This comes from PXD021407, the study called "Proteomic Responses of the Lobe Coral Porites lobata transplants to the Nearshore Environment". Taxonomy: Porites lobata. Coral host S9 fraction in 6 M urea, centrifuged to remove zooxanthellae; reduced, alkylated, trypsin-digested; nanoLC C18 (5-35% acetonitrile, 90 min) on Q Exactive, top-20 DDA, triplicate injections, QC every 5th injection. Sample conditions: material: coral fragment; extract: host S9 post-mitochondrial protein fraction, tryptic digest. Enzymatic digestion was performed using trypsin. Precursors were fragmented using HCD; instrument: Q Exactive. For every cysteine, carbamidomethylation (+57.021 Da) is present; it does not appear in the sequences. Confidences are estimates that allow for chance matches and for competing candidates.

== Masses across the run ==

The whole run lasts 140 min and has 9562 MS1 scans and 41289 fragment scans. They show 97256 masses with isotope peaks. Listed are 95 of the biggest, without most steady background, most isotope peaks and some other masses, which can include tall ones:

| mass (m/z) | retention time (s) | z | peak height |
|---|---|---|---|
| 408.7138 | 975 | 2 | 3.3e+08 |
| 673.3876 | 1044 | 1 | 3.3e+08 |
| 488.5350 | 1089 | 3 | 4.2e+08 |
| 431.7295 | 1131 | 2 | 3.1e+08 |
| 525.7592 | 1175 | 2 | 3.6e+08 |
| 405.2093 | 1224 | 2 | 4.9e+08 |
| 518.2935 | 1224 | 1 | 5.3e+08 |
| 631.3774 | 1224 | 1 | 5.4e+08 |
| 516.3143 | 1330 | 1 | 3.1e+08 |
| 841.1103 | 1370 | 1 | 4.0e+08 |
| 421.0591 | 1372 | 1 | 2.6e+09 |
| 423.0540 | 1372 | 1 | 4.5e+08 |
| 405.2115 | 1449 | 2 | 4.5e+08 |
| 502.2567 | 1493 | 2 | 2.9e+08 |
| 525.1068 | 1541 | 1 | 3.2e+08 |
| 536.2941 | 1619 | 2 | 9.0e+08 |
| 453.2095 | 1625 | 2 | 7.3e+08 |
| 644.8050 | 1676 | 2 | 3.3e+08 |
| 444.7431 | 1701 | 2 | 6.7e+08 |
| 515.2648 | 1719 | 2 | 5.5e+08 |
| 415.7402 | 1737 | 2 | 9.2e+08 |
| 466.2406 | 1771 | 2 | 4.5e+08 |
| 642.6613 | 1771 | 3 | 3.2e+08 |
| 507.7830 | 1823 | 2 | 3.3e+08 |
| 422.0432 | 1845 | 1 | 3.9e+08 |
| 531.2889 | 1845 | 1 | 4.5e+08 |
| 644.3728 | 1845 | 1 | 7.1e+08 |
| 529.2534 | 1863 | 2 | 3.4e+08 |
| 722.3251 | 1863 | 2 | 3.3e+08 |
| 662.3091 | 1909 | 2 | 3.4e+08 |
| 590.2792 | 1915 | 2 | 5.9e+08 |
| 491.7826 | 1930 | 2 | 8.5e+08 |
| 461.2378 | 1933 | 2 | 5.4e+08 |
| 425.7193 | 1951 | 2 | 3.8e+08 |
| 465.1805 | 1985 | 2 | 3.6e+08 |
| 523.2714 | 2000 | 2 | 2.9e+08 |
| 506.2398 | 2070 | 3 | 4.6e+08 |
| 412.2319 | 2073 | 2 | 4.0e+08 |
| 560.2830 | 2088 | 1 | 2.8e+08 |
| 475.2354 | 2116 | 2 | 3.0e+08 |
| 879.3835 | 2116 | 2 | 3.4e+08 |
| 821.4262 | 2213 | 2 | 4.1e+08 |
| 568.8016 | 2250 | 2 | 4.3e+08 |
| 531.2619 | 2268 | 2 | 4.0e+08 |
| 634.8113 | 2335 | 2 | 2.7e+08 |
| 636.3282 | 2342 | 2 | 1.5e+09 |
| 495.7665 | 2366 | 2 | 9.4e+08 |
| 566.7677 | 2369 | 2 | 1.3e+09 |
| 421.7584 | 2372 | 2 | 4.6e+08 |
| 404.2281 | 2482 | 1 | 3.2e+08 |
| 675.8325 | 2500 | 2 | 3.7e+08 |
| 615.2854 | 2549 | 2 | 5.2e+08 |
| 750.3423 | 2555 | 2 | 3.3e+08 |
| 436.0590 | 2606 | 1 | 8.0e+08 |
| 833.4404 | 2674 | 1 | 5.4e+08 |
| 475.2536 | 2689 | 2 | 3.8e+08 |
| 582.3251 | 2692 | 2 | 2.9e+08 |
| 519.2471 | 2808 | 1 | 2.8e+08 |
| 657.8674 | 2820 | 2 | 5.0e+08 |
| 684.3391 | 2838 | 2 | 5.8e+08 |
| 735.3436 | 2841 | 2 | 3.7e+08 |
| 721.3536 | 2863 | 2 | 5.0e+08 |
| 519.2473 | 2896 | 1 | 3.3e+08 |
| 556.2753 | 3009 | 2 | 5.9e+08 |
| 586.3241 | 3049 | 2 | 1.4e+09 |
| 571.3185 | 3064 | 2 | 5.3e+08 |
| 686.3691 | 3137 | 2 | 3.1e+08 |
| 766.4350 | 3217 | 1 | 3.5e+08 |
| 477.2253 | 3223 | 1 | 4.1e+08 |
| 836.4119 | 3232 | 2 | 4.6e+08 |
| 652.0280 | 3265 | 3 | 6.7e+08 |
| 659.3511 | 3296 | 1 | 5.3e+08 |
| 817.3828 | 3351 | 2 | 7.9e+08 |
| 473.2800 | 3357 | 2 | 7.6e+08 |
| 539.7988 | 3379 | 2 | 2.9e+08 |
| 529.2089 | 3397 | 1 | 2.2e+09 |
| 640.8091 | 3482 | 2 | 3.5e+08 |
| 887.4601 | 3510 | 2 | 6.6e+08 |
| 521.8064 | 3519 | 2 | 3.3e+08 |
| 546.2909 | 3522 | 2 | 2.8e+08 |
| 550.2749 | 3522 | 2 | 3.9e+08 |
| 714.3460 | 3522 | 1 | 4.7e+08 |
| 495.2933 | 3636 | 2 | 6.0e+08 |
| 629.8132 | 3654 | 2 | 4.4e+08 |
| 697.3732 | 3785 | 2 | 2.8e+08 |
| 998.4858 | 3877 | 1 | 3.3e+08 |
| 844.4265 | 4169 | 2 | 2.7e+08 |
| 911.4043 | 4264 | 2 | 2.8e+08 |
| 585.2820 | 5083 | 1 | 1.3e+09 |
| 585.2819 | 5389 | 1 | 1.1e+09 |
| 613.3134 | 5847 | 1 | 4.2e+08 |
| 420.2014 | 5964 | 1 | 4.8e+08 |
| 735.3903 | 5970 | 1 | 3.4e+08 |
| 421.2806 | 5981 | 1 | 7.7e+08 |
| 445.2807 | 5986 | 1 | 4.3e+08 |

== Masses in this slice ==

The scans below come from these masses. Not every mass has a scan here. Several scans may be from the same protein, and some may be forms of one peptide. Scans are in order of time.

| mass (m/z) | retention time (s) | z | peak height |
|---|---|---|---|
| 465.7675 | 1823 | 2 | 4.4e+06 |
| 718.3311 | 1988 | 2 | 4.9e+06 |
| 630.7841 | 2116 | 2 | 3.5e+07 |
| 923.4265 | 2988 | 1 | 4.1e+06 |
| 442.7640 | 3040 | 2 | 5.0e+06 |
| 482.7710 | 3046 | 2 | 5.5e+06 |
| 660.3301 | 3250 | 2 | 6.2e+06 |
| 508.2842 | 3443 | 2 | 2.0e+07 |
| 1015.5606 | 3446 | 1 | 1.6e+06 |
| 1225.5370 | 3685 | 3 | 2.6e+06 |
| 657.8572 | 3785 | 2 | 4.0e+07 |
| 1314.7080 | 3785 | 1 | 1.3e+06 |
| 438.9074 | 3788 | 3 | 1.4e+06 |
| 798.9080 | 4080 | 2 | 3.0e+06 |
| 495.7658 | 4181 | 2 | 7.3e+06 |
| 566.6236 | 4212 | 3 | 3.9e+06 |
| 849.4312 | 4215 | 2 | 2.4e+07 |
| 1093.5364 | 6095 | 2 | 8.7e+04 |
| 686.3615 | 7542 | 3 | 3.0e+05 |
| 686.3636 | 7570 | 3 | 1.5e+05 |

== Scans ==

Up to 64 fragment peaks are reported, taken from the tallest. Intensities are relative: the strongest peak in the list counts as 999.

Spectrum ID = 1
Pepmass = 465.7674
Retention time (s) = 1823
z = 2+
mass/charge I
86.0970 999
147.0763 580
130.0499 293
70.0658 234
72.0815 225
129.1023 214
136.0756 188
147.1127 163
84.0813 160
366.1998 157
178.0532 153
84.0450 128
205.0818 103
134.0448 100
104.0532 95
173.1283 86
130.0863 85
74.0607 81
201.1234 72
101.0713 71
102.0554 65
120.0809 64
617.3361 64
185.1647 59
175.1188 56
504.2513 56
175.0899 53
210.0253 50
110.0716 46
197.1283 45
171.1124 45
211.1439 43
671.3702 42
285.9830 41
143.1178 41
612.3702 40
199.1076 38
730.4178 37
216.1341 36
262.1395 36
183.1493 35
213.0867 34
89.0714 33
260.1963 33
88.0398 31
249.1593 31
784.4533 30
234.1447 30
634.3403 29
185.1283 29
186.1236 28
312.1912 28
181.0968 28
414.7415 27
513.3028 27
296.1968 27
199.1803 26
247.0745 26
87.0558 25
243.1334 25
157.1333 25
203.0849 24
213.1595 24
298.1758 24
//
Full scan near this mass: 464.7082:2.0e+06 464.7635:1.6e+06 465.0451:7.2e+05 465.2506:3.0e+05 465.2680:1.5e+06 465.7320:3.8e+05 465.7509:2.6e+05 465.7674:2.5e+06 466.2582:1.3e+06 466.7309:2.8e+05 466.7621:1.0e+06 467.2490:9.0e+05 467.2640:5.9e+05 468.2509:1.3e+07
Candidates:
1. KSPTVTGLQ [95%]
Ion assignments: y1 at 147.0763; b2 at 216.1341; b5 at 513.3028; b7 at 671.3702; b8 at 784.4533; y1-NH3 at 130.0499; y2-NH3 at 243.1334; b2-NH3 at 199.1076; internal GL-CO at 143.1178; internal GL at 171.1124; internal TV-CO at 173.1283; internal TV at 201.1234; internal PTV at 298.1758; P immonium at 70.0658; V immonium at 72.0815; T immonium at 74.0607; Q-NH3 immonium at 84.0450; K-NH3 immonium at 84.0813; L/I immonium at 86.0970; Q immonium at 101.0713

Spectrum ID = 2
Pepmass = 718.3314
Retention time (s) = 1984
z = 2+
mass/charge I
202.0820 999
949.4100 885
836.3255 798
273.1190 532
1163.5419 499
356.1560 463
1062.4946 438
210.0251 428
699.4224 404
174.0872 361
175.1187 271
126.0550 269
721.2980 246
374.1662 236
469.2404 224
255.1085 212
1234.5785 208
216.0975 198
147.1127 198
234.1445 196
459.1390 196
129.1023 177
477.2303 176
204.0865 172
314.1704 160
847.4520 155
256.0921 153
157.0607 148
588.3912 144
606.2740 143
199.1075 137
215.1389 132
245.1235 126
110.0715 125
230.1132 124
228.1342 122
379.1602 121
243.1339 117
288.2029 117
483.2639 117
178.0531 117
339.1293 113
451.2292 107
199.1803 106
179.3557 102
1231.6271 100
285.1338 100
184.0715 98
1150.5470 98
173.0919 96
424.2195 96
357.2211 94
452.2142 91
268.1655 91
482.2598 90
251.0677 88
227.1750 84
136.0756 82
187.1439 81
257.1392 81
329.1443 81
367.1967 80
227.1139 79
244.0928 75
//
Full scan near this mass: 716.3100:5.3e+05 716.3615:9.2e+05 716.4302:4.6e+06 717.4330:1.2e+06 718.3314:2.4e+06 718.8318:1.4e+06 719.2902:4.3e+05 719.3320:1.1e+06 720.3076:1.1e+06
Candidates:
1. NSATLIDDENESK [99%]
Ion assignments: y1 at 147.1127; y2 at 234.1445; y4 at 477.2303; y5 at 606.2740; y6 at 721.2980; y7 at 836.3255; y8 at 949.4100; y9 at 1062.4946; y10 at 1163.5419; y11 at 1234.5785; b2 at 202.0820; b3 at 273.1190; b4 at 374.1662; y1-H2O at 129.1023; b2-H2O at 184.0715; b3-H2O at 255.1085; b3-NH3 at 256.0921; b4-H2O at 356.1560; b5-H2O at 469.2404; a2 at 174.0872; a3 at 245.1235; internal AT at 173.0919; internal TL-CO at 187.1439; internal LI-CO at 199.1803; internal TL at 215.1389; internal EN-CO at 216.0975; internal LI at 227.1750; internal EN at 244.0928

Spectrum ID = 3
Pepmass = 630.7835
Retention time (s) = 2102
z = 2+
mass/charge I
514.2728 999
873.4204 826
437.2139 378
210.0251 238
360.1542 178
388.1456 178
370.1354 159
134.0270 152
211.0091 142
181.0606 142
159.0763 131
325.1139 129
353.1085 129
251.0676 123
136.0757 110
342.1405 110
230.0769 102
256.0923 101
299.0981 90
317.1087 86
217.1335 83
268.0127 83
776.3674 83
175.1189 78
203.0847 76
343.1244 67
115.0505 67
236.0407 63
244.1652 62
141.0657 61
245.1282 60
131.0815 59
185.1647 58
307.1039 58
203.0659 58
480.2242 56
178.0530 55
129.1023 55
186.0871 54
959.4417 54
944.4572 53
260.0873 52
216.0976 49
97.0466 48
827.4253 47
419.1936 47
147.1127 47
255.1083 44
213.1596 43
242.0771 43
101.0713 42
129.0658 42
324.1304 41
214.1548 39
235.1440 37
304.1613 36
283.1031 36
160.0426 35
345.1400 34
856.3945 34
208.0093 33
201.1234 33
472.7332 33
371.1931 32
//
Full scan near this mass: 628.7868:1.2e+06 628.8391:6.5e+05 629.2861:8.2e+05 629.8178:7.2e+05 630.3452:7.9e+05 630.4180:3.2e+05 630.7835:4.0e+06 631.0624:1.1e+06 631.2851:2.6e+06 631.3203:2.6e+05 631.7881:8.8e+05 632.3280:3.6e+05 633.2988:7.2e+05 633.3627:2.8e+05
Candidates:
1. GGDSAPFDPQNR [99%]
Ion assignments: y1 at 175.1189; y4 at 514.2728; y6 at 776.3674; y7 at 873.4204; y7++ at 437.2139; y8 at 944.4572; y8++ at 472.7332; b2 at 115.0505; b3 at 230.0769; b4 at 317.1087; b5 at 388.1456; y7-NH3 at 856.3945; b4-H2O at 299.0981; b5-H2O at 370.1354; internal SA-CO at 131.0815; internal SA-H2O at 141.0657; internal SA at 159.0763; internal DS at 203.0659; internal PF-CO at 217.1335; internal GDS-H2O at 242.0771; internal PF at 245.1282; internal GDS at 260.0873; internal PFD at 360.1542; Q immonium at 101.0713

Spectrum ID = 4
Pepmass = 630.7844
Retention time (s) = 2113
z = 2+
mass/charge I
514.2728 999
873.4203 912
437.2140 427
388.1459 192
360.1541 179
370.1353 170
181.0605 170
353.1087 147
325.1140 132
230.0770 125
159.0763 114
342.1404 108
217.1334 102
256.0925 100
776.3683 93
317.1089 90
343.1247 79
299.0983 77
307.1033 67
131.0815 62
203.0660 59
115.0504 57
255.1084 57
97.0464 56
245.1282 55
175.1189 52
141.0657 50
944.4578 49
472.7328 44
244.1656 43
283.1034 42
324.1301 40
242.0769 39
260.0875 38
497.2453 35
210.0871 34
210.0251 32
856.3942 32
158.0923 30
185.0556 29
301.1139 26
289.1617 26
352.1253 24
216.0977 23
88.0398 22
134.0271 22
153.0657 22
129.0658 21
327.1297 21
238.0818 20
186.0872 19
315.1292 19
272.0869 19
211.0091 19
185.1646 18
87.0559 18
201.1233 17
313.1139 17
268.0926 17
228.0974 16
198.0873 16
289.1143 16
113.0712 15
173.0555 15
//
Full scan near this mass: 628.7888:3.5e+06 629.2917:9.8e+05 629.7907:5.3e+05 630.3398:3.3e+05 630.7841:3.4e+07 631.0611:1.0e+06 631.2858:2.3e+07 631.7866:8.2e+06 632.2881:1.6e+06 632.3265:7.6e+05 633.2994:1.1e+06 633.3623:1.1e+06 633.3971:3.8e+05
Same precursor as scan 3 and at about the same time. Shared peaks include scan 3's b5, y1, y4, y6, y7, y7++, y8 and y8++.
Candidates:
1. GGDSAPFDPQNR [99%]
Ion assignments: y1 at 175.1189; y2 at 289.1617; y4 at 514.2728; y6 at 776.3683; y7 at 873.4203; y7++ at 437.2140; y8 at 944.4578; y8++ at 472.7328; b2 at 115.0504; b3 at 230.0770; b4 at 317.1089; b5 at 388.1459; y1-NH3 at 158.0923; y4-NH3 at 497.2453; y7-NH3 at 856.3942; b4-H2O at 299.0983; b5-H2O at 370.1353; a2 at 87.0559; a4 at 289.1143; a5 at 360.1541; internal SA-CO at 131.0815; internal SA-H2O at 141.0657; internal SA at 159.0763; internal GD at 173.0555; internal DS-H2O at 185.0556; internal DS at 203.0660; internal PF-CO at 217.1334; internal GDS-H2O at 242.0769; internal PF at 245.1282; internal GDS at 260.0875; D immonium at 88.0398

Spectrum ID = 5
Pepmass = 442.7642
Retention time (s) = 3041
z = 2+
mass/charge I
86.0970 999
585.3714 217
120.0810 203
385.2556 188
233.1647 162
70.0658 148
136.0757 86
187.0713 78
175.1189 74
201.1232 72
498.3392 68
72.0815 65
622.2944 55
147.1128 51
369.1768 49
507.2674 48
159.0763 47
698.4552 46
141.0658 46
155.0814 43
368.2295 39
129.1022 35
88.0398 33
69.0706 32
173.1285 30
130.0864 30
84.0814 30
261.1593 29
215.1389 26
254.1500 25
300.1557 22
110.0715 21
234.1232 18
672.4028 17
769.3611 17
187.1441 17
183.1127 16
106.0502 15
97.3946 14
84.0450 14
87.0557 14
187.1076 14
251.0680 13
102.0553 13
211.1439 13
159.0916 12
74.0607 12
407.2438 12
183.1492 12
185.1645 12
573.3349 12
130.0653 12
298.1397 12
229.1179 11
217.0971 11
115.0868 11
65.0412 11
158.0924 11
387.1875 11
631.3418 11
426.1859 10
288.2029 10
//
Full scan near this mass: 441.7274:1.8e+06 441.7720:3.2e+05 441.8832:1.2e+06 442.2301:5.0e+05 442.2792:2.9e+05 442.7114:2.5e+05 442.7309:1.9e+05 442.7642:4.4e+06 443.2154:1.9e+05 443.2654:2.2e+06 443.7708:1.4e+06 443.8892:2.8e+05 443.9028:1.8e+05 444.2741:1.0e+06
Candidates:
1. ADISIPIR [99%]
Ion assignments: y1 at 175.1189; y2 at 288.2029; y3 at 385.2556; y4 at 498.3392; y5 at 585.3714; y6 at 698.4552; y7++ at 407.2438; b2 at 187.0713; b3 at 300.1557; b4 at 387.1875; y1-NH3 at 158.0924; y3-NH3 at 368.2295; b4-H2O at 369.1768; a2 at 159.0763; internal IS-CO at 173.1285; internal IS-H2O at 183.1127; internal IP-CO at 183.1492; internal IS at 201.1232; internal IP at 211.1439; internal DI at 229.1179; P immonium at 70.0658; L/I immonium at 86.0970; D immonium at 88.0398

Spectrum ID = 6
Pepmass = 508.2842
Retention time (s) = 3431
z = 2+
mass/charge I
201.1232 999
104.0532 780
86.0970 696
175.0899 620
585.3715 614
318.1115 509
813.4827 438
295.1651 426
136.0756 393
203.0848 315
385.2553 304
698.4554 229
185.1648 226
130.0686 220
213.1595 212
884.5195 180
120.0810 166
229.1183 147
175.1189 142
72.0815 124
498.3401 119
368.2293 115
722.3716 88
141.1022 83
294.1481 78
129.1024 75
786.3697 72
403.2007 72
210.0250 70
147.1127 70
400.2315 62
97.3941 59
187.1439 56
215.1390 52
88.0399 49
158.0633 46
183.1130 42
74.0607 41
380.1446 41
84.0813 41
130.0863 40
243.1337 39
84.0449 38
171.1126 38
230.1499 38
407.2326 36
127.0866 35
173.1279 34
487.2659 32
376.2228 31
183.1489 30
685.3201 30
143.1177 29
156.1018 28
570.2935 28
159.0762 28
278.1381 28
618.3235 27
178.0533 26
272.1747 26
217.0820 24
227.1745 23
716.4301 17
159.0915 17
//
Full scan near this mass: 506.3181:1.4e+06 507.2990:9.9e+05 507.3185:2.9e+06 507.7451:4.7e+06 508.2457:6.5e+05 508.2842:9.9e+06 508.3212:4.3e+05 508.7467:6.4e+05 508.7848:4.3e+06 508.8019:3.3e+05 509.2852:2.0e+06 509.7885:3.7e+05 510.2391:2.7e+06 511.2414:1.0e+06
Compared with scan 5, the neutral mass is about 131.04 Da heavier. The peaks in common include that scan's y1, y3, y4, y5 and y6. Shifted by that mass: scan 5's b2 to 318.1115 (b3 here).
Candidates:
1. MADISIPIR [99%]
Ion assignments: y1 at 175.1189; y3 at 385.2553; y4 at 498.3401; y5 at 585.3715; y6 at 698.4554; y7 at 813.4827; y8 at 884.5195; b2 at 203.0848; b3 at 318.1115; y3-NH3 at 368.2293; a2 at 175.0899; internal IS-CO at 173.1279; internal IS-H2O at 183.1130; internal IS at 201.1232; internal DI at 229.1183; L/I immonium at 86.0970; D immonium at 88.0399; M immonium at 104.0532

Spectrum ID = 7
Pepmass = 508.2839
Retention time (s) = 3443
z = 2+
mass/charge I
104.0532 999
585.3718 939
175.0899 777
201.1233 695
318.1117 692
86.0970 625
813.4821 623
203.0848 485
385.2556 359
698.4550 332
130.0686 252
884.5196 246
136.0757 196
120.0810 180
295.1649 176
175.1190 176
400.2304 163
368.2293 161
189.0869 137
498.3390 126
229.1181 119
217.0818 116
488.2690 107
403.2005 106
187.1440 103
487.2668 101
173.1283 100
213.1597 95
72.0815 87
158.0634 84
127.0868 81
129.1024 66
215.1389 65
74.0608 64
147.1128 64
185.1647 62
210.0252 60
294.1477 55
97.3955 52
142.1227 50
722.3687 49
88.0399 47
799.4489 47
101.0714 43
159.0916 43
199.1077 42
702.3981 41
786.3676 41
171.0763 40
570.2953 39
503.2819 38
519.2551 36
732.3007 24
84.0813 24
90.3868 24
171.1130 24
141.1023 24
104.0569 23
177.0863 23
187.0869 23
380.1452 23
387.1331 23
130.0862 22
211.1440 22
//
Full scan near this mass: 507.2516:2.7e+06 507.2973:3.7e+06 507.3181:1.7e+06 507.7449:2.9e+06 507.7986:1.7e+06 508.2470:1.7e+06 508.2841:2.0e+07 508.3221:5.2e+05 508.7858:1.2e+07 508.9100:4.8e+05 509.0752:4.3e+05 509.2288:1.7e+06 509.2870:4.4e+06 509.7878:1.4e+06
The same precursor as scan 6 and at about the same time. The peaks in common include scan 6's b3, y1, y3, y4, y5, y6, y7 and y8.
Candidates:
1. MADISIPIR [99%]
Ion assignments: y1 at 175.1190; y3 at 385.2556; y4 at 498.3390; y5 at 585.3718; y6 at 698.4550; y7 at 813.4821; y8 at 884.5196; b2 at 203.0848; b3 at 318.1117; y3-NH3 at 368.2293; a2 at 175.0899; internal IS-CO at 173.1283; internal IS at 201.1233; internal IP at 211.1440; internal DI at 229.1181; L/I immonium at 86.0970; D immonium at 88.0399; M immonium at 104.0532

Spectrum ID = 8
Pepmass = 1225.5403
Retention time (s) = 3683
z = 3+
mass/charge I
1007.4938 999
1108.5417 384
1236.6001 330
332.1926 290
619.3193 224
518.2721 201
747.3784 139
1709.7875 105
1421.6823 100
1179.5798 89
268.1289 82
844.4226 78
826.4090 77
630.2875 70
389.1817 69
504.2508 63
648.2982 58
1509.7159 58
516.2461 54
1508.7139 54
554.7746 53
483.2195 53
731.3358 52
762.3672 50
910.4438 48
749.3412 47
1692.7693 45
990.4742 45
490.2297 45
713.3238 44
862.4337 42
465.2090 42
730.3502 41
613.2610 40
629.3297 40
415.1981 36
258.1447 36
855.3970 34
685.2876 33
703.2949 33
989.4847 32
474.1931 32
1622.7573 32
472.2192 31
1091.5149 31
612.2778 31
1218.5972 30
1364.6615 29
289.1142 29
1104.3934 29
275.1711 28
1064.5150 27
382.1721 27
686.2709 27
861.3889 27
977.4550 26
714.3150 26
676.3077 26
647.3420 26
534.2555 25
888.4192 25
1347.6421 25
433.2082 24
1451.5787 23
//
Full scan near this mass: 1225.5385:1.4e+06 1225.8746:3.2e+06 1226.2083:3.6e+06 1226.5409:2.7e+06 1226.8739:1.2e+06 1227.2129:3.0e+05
Candidates:
1. TNPSTFTIDNSDEEDEGISNSGQGATPYQTWGQK [99%]
Ion assignments: y2 at 275.1711; y3 at 332.1926; y4 at 518.2721; y5 at 619.3193; y6 at 747.3784; y7 at 910.4438; y8 at 1007.4938; y8++ at 504.2508; y9 at 1108.5417; y9++ at 554.7746; y10 at 1179.5798; y11 at 1236.6001; y12 at 1364.6615; y13 at 1421.6823; y14 at 1508.7139; y15 at 1622.7573; y16 at 1709.7875; y16++ at 855.3970; b6 at 648.2982; b7 at 749.3412; b8 at 862.4337; b9 at 977.4550; y2-NH3 at 258.1447; y6-NH3 at 730.3502; y8-H2O at 989.4847; y8-NH3 at 990.4742; y11-H2O at 1218.5972; y12-NH3 at 1347.6421; y16-NH3 at 1692.7693; b4-H2O at 382.1721; b5-H2O at 483.2195; b6-H2O at 630.2875; b7-H2O at 731.3358; b8-H2O at 844.4226; internal SNS at 289.1142; internal PYQ at 389.1817; internal PSTF at 433.2082; internal TPYQ at 490.2297; internal PSTFT at 534.2555; internal PSTFTI at 647.3420; internal PYQTW at 676.3077; y14 isotope at 1509.7159

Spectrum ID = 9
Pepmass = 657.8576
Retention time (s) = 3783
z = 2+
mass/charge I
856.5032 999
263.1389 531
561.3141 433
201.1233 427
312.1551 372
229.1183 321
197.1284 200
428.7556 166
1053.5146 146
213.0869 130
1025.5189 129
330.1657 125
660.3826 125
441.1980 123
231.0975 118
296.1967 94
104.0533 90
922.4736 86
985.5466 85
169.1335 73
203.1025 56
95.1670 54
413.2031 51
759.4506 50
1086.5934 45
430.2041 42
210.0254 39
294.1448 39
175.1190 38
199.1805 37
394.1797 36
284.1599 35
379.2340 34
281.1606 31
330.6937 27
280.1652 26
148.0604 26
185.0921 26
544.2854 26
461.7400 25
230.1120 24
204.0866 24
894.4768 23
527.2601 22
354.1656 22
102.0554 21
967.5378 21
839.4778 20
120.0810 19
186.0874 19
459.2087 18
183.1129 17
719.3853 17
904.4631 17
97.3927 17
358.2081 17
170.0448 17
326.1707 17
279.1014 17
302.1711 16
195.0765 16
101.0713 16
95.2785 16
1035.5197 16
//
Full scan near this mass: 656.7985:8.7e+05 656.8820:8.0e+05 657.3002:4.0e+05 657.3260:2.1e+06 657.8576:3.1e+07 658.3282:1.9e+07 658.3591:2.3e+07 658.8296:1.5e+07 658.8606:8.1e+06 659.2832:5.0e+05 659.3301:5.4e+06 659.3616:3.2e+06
Candidates:
1. DLTEPVVPFAAR [99%]
Ion assignments: y1 at 175.1190; y5 at 561.3141; y6 at 660.3826; y6++ at 330.6937; y7 at 759.4506; y8 at 856.5032; y8++ at 428.7556; y9 at 985.5466; y10 at 1086.5934; b2 at 229.1183; b3 at 330.1657; b4 at 459.2087; y5-NH3 at 544.2854; y8-NH3 at 839.4778; y9-H2O at 967.5378; b3-H2O at 312.1551; b4-H2O at 441.1980; a2 at 201.1233; a3 at 302.1711; internal PV-CO at 169.1335; internal PV at 197.1284; internal TE-CO at 203.1025; internal TE-H2O at 213.0869; internal TE at 231.0975; internal PVV at 296.1967; internal EPV at 326.1707; E immonium at 102.0554; F immonium at 120.0810

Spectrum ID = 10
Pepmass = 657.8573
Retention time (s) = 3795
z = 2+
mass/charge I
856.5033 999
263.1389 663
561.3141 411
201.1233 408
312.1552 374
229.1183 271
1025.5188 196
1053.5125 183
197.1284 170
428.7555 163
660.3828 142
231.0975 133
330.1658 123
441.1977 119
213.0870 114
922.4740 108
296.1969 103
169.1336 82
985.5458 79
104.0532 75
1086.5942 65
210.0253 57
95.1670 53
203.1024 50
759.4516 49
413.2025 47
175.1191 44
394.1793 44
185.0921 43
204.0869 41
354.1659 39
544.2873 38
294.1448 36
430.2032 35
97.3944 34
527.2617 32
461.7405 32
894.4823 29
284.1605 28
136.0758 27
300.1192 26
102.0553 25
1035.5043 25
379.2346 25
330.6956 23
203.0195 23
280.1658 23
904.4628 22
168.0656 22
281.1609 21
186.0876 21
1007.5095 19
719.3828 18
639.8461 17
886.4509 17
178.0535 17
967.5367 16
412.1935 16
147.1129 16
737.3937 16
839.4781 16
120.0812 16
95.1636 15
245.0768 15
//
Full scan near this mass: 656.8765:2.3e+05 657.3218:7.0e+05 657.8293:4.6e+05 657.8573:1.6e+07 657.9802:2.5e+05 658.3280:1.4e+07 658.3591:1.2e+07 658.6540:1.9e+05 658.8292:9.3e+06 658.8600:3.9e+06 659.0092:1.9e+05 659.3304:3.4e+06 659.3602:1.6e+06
Same precursor as scan 9 and at about the same time. Recurring here: scan 9's y5, y6, y6++, y7, y8, y8++, y9 and y10.
Candidates:
1. DLTEPVVPFAAR [99%]
Ion assignments: y1 at 175.1191; y5 at 561.3141; y6 at 660.3828; y6++ at 330.6956; y7 at 759.4516; y8 at 856.5033; y8++ at 428.7555; y9 at 985.5458; y10 at 1086.5942; b2 at 229.1183; b3 at 330.1658; y5-NH3 at 544.2873; y8-NH3 at 839.4781; y9-H2O at 967.5367; b3-H2O at 312.1552; b4-H2O at 441.1977; a2 at 201.1233; internal PV-CO at 169.1336; internal PV at 197.1284; internal TE-CO at 203.1024; internal TE-H2O at 213.0870; internal TE at 231.0975; internal PVV at 296.1969; E immonium at 102.0553; F immonium at 120.0812

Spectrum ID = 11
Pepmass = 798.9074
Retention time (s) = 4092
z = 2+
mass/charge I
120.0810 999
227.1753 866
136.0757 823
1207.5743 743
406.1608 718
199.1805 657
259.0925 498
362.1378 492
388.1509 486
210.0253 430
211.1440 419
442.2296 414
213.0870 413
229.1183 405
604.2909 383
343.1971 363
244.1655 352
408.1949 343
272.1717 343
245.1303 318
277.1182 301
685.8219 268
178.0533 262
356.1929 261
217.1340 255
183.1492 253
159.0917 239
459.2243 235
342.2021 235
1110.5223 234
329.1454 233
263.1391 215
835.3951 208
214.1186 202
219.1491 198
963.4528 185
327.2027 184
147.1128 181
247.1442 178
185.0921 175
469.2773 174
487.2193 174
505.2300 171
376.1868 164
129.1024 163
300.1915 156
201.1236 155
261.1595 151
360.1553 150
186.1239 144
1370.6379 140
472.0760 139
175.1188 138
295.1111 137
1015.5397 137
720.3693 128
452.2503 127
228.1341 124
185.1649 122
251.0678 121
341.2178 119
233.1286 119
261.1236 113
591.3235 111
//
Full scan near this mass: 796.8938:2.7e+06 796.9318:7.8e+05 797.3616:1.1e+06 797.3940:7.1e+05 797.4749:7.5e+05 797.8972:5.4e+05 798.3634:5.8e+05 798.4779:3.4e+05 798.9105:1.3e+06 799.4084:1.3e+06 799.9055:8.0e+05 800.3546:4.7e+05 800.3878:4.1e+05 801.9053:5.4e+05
Candidates:
1. ILYPFQDEYGVPR [99%]
Ion assignments: y1 at 175.1188; y2 at 272.1717; y5 at 591.3235; y6 at 720.3693; y7 at 835.3951; y8 at 963.4528; y9 at 1110.5223; y10 at 1207.5743; y10++ at 604.2909; y11 at 1370.6379; y11++ at 685.8219; b2 at 227.1753; b4-H2O at 469.2773; a2 at 199.1805; internal YPF at 408.1949; F immonium at 120.0810; Y immonium at 136.0757

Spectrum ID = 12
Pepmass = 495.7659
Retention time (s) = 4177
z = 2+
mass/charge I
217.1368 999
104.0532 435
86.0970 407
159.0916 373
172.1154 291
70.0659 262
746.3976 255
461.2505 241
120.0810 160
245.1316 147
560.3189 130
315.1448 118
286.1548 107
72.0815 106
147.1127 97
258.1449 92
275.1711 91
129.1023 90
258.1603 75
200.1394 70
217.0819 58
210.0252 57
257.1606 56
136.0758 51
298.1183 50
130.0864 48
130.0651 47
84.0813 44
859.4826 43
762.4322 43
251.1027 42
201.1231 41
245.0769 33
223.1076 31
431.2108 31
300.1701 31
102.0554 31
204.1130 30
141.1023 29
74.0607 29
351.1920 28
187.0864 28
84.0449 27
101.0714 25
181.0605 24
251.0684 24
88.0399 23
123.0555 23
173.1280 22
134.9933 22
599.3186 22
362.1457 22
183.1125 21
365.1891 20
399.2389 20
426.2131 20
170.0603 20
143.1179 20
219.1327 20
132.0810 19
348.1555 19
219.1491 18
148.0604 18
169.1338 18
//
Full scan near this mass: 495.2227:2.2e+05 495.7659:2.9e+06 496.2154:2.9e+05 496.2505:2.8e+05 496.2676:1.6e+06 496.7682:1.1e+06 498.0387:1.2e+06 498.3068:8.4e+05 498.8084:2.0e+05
Candidates:
1. MLWVWQK [99%]
Ion assignments: y1 at 147.1127; y2 at 275.1711; y3 at 461.2505; y4 at 560.3189; y5 at 746.3976; y6 at 859.4826; b2 at 245.1316; b3 at 431.2108; y1-H2O at 129.1023; y1-NH3 at 130.0864; y2-H2O at 257.1606; y2-NH3 at 258.1449; y5-NH3++ at 365.1891; a2 at 217.1368; internal WV-CO at 258.1603; internal WV at 286.1548; internal LW at 300.1701; internal WQ at 315.1448; internal LWV at 399.2389; V immonium at 72.0815; Q-NH3 immonium at 84.0449; K-NH3 immonium at 84.0813; L/I immonium at 86.0970; Q immonium at 101.0714; M immonium at 104.0532; W immonium at 159.0916

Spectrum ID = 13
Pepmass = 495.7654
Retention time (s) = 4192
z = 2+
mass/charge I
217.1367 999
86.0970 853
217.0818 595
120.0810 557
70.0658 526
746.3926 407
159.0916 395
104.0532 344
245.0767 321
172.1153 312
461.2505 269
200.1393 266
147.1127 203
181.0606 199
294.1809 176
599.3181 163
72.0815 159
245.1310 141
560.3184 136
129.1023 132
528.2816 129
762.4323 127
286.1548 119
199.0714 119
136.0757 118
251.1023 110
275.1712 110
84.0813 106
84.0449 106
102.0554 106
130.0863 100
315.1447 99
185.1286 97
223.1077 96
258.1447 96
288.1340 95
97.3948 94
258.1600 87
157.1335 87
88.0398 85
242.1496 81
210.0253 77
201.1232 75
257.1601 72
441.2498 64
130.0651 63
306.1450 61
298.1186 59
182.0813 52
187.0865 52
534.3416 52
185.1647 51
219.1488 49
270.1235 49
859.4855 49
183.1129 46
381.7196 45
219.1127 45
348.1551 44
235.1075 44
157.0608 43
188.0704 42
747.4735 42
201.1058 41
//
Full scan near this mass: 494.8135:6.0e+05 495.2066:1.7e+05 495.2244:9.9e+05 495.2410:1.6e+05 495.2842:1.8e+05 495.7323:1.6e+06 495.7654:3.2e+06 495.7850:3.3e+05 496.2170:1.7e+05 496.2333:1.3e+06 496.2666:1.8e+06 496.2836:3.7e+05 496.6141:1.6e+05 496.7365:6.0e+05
Same precursor as scan 12 and at about the same time. The peaks in common include that scan's b2, y1, y2, y3, y4, y5 and y6.
Candidates:
1. MLWVWQK [99%]
Ion assignments: y1 at 147.1127; y2 at 275.1712; y3 at 461.2505; y4 at 560.3184; y5 at 746.3926; y6 at 859.4855; b2 at 245.1310; y1-H2O at 129.1023; y1-NH3 at 130.0863; y2-H2O at 257.1601; y2-NH3 at 258.1447; a2 at 217.1367; internal WV-CO at 258.1600; internal WV at 286.1548; internal WQ at 315.1447; V immonium at 72.0815; Q-NH3 immonium at 84.0449; K-NH3 immonium at 84.0813; L/I immonium at 86.0970; M immonium at 104.0532; W immonium at 159.0916

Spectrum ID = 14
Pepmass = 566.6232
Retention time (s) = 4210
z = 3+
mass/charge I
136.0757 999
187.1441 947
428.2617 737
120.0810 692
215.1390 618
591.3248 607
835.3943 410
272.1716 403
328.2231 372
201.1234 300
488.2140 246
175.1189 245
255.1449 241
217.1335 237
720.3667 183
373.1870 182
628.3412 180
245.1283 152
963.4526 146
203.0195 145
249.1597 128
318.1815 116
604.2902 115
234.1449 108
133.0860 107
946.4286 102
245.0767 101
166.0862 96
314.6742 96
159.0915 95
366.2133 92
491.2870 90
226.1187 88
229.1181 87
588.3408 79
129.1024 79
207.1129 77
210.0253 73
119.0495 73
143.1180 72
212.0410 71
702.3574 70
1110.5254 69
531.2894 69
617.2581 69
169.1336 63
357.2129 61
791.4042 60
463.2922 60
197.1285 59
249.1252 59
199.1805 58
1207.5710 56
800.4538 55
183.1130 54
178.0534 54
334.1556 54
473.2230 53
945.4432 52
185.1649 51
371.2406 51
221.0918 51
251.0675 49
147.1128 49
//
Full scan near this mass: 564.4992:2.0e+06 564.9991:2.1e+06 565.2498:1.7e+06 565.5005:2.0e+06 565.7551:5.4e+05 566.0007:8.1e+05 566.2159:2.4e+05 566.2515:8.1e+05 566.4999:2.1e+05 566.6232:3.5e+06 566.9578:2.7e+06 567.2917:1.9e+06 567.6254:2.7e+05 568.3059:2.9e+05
Compared with scan 11, the neutral mass is about 101.05 Da heavier. The peaks in common include scan 11's y2, y5, y6, y7, y8, y9, y10 and y10++. Shifted by that mass: that scan's b2 to 328.2231 (b3 here).
Candidates:
1. TILYPFQDEYGVPR [99%]
Ion assignments: y1 at 175.1189; y2 at 272.1716; y3 at 371.2406; y4 at 428.2617; y5 at 591.3248; y6 at 720.3667; y7 at 835.3943; y8 at 963.4526; y9 at 1110.5254; y10 at 1207.5710; y10++ at 604.2902; b2 at 215.1390; b3 at 328.2231; b4 at 491.2870; b5 at 588.3408; y2-NH3 at 255.1449; y6-H2O at 702.3574; y8-H2O at 945.4432; y8-NH3 at 946.4286; y8-H2O++ at 473.2230; b2-H2O at 197.1285; a2 at 187.1441; a4 at 463.2922; internal PF-CO at 217.1335; internal YG at 221.0918; internal DE at 245.0767; internal PF at 245.1283; internal PFQ at 373.1870; internal PFQD at 488.2140; internal PFQDE at 617.2581; F immonium at 120.0810; Y immonium at 136.0757

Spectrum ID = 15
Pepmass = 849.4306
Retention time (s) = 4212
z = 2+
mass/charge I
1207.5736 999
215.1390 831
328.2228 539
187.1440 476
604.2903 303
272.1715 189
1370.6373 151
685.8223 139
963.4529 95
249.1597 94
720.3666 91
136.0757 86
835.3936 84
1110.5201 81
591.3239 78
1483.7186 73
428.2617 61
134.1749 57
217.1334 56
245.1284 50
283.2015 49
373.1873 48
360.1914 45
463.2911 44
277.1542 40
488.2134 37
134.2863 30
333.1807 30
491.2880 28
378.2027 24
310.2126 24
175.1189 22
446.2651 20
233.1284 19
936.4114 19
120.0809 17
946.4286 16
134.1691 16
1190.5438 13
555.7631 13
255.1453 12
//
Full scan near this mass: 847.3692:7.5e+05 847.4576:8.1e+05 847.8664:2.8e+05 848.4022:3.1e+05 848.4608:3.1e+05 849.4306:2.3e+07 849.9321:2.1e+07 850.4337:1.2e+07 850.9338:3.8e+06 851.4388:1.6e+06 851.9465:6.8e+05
The same neutral mass as scan 14, at another charge and at about the same time. Recurring here: scan 14's y4, y5, y6, y7, y8, y9, y10 and y10++.
Candidates:
1. TILYPFQDEYGVPR [99%]
Ion assignments: y1 at 175.1189; y2 at 272.1715; y4 at 428.2617; y5 at 591.3239; y6 at 720.3666; y7 at 835.3936; y8 at 963.4529; y9 at 1110.5201; y9++ at 555.7631; y10 at 1207.5736; y10++ at 604.2903; y11 at 1370.6373; y11++ at 685.8223; y12 at 1483.7186; b2 at 215.1390; b3 at 328.2228; b4 at 491.2880; y2-NH3 at 255.1453; y8-NH3 at 946.4286; y10-NH3 at 1190.5438; b3-H2O at 310.2126; a2 at 187.1440; a4 at 463.2911; internal PF-CO at 217.1334; internal PF at 245.1284; internal LY-CO at 249.1597; internal LY at 277.1542; internal PFQ at 373.1873; internal PFQD at 488.2134; F immonium at 120.0809; Y immonium at 136.0757

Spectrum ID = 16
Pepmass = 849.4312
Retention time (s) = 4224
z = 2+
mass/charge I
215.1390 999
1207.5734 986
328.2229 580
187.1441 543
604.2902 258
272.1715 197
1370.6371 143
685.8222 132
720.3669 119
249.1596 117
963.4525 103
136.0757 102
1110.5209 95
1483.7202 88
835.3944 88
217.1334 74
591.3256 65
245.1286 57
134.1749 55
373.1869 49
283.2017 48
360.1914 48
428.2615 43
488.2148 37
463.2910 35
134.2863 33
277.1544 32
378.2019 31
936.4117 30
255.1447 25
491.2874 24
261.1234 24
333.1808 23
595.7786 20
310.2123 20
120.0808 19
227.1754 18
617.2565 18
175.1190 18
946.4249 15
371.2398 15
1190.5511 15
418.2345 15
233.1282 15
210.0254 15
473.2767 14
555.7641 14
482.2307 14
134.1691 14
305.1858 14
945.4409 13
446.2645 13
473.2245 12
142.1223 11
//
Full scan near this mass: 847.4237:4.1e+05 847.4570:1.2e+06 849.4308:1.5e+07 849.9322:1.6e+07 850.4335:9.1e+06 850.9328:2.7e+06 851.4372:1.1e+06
The same neutral mass as scan 14, in a different charge state and at about the same time. The peaks in common include that scan's y4, y5, y6, y7, y8, y9, y10 and y10++.
Candidates:
1. TILYPFQDEYGVPR [99%]
Ion assignments: y1 at 175.1190; y2 at 272.1715; y3 at 371.2398; y4 at 428.2615; y5 at 591.3256; y6 at 720.3669; y7 at 835.3944; y8 at 963.4525; y8++ at 482.2307; y9 at 1110.5209; y9++ at 555.7641; y10 at 1207.5734; y10++ at 604.2902; y11 at 1370.6371; y11++ at 685.8222; y12 at 1483.7202; b2 at 215.1390; b3 at 328.2229; b4 at 491.2874; y2-NH3 at 255.1447; y8-H2O at 945.4409; y8-NH3 at 946.4249; y8-H2O++ at 473.2245; y10-NH3 at 1190.5511; y10-NH3++ at 595.7786; b3-H2O at 310.2123; b4-H2O at 473.2767; a2 at 187.1441; a4 at 463.2910; internal PF-CO at 217.1334; internal IL at 227.1754; internal YP-CO at 233.1282; internal PF at 245.1286; internal LY-CO at 249.1596; internal YP at 261.1234; internal LY at 277.1544; internal PFQ at 373.1869; internal PFQD at 488.2148; internal PFQDE at 617.2565; F immonium at 120.0808; Y immonium at 136.0757

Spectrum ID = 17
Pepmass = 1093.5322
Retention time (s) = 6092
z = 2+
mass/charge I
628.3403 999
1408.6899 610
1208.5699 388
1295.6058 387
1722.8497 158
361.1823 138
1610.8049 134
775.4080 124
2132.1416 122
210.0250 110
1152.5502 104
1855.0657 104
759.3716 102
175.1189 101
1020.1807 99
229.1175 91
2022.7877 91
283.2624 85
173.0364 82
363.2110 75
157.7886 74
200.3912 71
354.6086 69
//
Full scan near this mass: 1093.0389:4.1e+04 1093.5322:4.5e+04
Candidates: no reliable match

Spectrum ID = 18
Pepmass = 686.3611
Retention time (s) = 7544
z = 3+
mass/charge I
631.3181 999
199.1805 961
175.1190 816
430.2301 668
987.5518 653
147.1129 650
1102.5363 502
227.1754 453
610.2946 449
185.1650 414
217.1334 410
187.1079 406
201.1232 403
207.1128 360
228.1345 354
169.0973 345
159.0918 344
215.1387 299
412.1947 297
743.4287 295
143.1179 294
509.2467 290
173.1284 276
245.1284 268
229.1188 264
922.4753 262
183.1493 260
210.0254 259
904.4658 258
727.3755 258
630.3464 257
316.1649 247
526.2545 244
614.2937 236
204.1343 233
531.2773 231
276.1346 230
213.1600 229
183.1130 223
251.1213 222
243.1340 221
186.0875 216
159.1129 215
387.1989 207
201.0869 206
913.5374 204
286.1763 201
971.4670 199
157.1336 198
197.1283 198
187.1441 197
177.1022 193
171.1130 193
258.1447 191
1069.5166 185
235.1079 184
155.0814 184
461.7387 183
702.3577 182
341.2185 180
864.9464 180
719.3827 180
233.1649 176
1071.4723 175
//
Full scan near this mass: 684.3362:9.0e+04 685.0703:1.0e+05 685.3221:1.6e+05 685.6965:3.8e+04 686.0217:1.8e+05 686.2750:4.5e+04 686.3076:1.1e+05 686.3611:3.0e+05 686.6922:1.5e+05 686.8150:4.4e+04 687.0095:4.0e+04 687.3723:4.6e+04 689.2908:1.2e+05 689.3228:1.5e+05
Candidates:
1. ESGRPPLGQM(ox)PFLVTPEGK at M+1 [90%]
Ion assignments: y1 at 147.1129; y2 at 204.1343; y4 at 430.2301; y5 at 531.2773; y6 at 630.3464; y7 at 743.4287; y9 at 987.5518; b9 at 922.4753; b9++ at 461.7387; b10 at 1069.5166; y2-NH3 at 187.1079; b4-H2O at 412.1947; b5-H2O at 509.2467; b7-H2O at 719.3827; b9-H2O at 904.4658; b10-H2O++ at 526.2545

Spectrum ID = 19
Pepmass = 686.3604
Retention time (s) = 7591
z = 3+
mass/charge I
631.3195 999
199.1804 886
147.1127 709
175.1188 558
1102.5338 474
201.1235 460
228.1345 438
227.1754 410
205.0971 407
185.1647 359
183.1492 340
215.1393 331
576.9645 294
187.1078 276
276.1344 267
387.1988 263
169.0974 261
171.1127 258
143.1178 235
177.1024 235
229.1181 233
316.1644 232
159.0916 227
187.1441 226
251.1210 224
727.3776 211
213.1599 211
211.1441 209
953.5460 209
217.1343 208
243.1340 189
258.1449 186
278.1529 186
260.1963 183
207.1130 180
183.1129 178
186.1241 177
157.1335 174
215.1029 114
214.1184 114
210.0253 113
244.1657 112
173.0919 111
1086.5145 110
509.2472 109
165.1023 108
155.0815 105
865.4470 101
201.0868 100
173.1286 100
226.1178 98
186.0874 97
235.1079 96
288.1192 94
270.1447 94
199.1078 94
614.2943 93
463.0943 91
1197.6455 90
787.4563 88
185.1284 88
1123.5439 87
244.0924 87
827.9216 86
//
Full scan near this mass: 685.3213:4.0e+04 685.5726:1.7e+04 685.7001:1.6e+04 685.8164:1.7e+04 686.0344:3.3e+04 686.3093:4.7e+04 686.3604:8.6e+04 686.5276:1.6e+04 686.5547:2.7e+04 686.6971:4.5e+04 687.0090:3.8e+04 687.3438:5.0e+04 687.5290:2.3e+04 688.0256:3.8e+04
Candidates:
1. LIFDLTHLPAMTAPFPDR at M+2 [65%]
Ion assignments: y1 at 175.1188; y3 at 387.1988; y5 at 631.3195; y5++ at 316.1644; y10 at 1102.5338; b2 at 227.1754; b8 at 953.5460; y5-NH3 at 614.2943; a2 at 199.1804; internal TAP at 270.1447

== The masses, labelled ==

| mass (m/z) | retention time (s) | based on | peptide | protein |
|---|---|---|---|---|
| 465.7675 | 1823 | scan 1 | KSPTVTGLQ | Tyrosinase copper-binding domain-containing protein (A0ABN8NRX3) |
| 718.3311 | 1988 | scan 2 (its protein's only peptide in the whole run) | NSATLIDDENESK | Lipase domain-containing protein (A0ABN8QRH7) (rests on one peptide) |
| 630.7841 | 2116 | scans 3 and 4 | GGDSAPFDPQNR | Tyrosinase copper-binding domain-containing protein (A0ABN8NRX3) |
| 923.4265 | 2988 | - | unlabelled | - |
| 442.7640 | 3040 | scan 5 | ADISIPIR | Tyrosinase copper-binding domain-containing protein (A0ABN8NRX3) |
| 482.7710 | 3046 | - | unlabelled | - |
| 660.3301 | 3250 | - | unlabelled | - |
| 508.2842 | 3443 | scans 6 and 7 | MADISIPIR | Tyrosinase copper-binding domain-containing protein (A0ABN8NRX3) |
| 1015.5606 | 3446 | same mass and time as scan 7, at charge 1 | MADISIPIR | Tyrosinase copper-binding domain-containing protein (A0ABN8NRX3) |
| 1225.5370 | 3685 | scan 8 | TNPSTFTIDNSDEEDEGISNSGQGATPYQTWGQK | Tyrosinase copper-binding domain-containing protein (A0ABN8NRX3) |
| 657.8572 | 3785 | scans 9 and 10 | DLTEPVVPFAAR | Tyrosinase copper-binding domain-containing protein (A0ABN8NRX3) |
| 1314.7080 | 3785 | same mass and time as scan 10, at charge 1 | DLTEPVVPFAAR | Tyrosinase copper-binding domain-containing protein (A0ABN8NRX3) |
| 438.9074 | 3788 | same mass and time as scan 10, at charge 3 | DLTEPVVPFAAR | Tyrosinase copper-binding domain-containing protein (A0ABN8NRX3) |
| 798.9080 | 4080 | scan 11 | ILYPFQDEYGVPR | Tyrosinase copper-binding domain-containing protein (A0ABN8NRX3) |
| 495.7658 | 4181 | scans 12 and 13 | MLWVWQK | Tyrosinase copper-binding domain-containing protein (A0ABN8NRX3) |
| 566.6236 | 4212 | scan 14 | TILYPFQDEYGVPR | Tyrosinase copper-binding domain-containing protein (A0ABN8NRX3) |
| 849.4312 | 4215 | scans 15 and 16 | TILYPFQDEYGVPR | Tyrosinase copper-binding domain-containing protein (A0ABN8NRX3) |
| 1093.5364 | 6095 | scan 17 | unlabelled | - |
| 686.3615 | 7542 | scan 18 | ESGRPPLGQM(ox)PFLVTPEGK at M+1 | Glutathione S-transferase (A0ABN8Q2C5) |
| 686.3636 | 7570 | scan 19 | LIFDLTHLPAMTAPFPDR at M+2 (uncertain) | Tyrosinase copper-binding domain-containing protein (A0ABN8NRX3), if the peptide is right |

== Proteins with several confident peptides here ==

- Scans 1, 3, 4, 5, 6, 7, 8, 9, 10, 11, 12, 13, 14, 15 and 16: 9 peptides of Tyrosinase copper-binding domain-containing protein (PLOB_00027709, A0ABN8NRX3). These scans cover residues 337-343, 348-381, 386-399, 455-463, 543-563 and 593-604 of its 621 residues. Scan 19 may belong here too.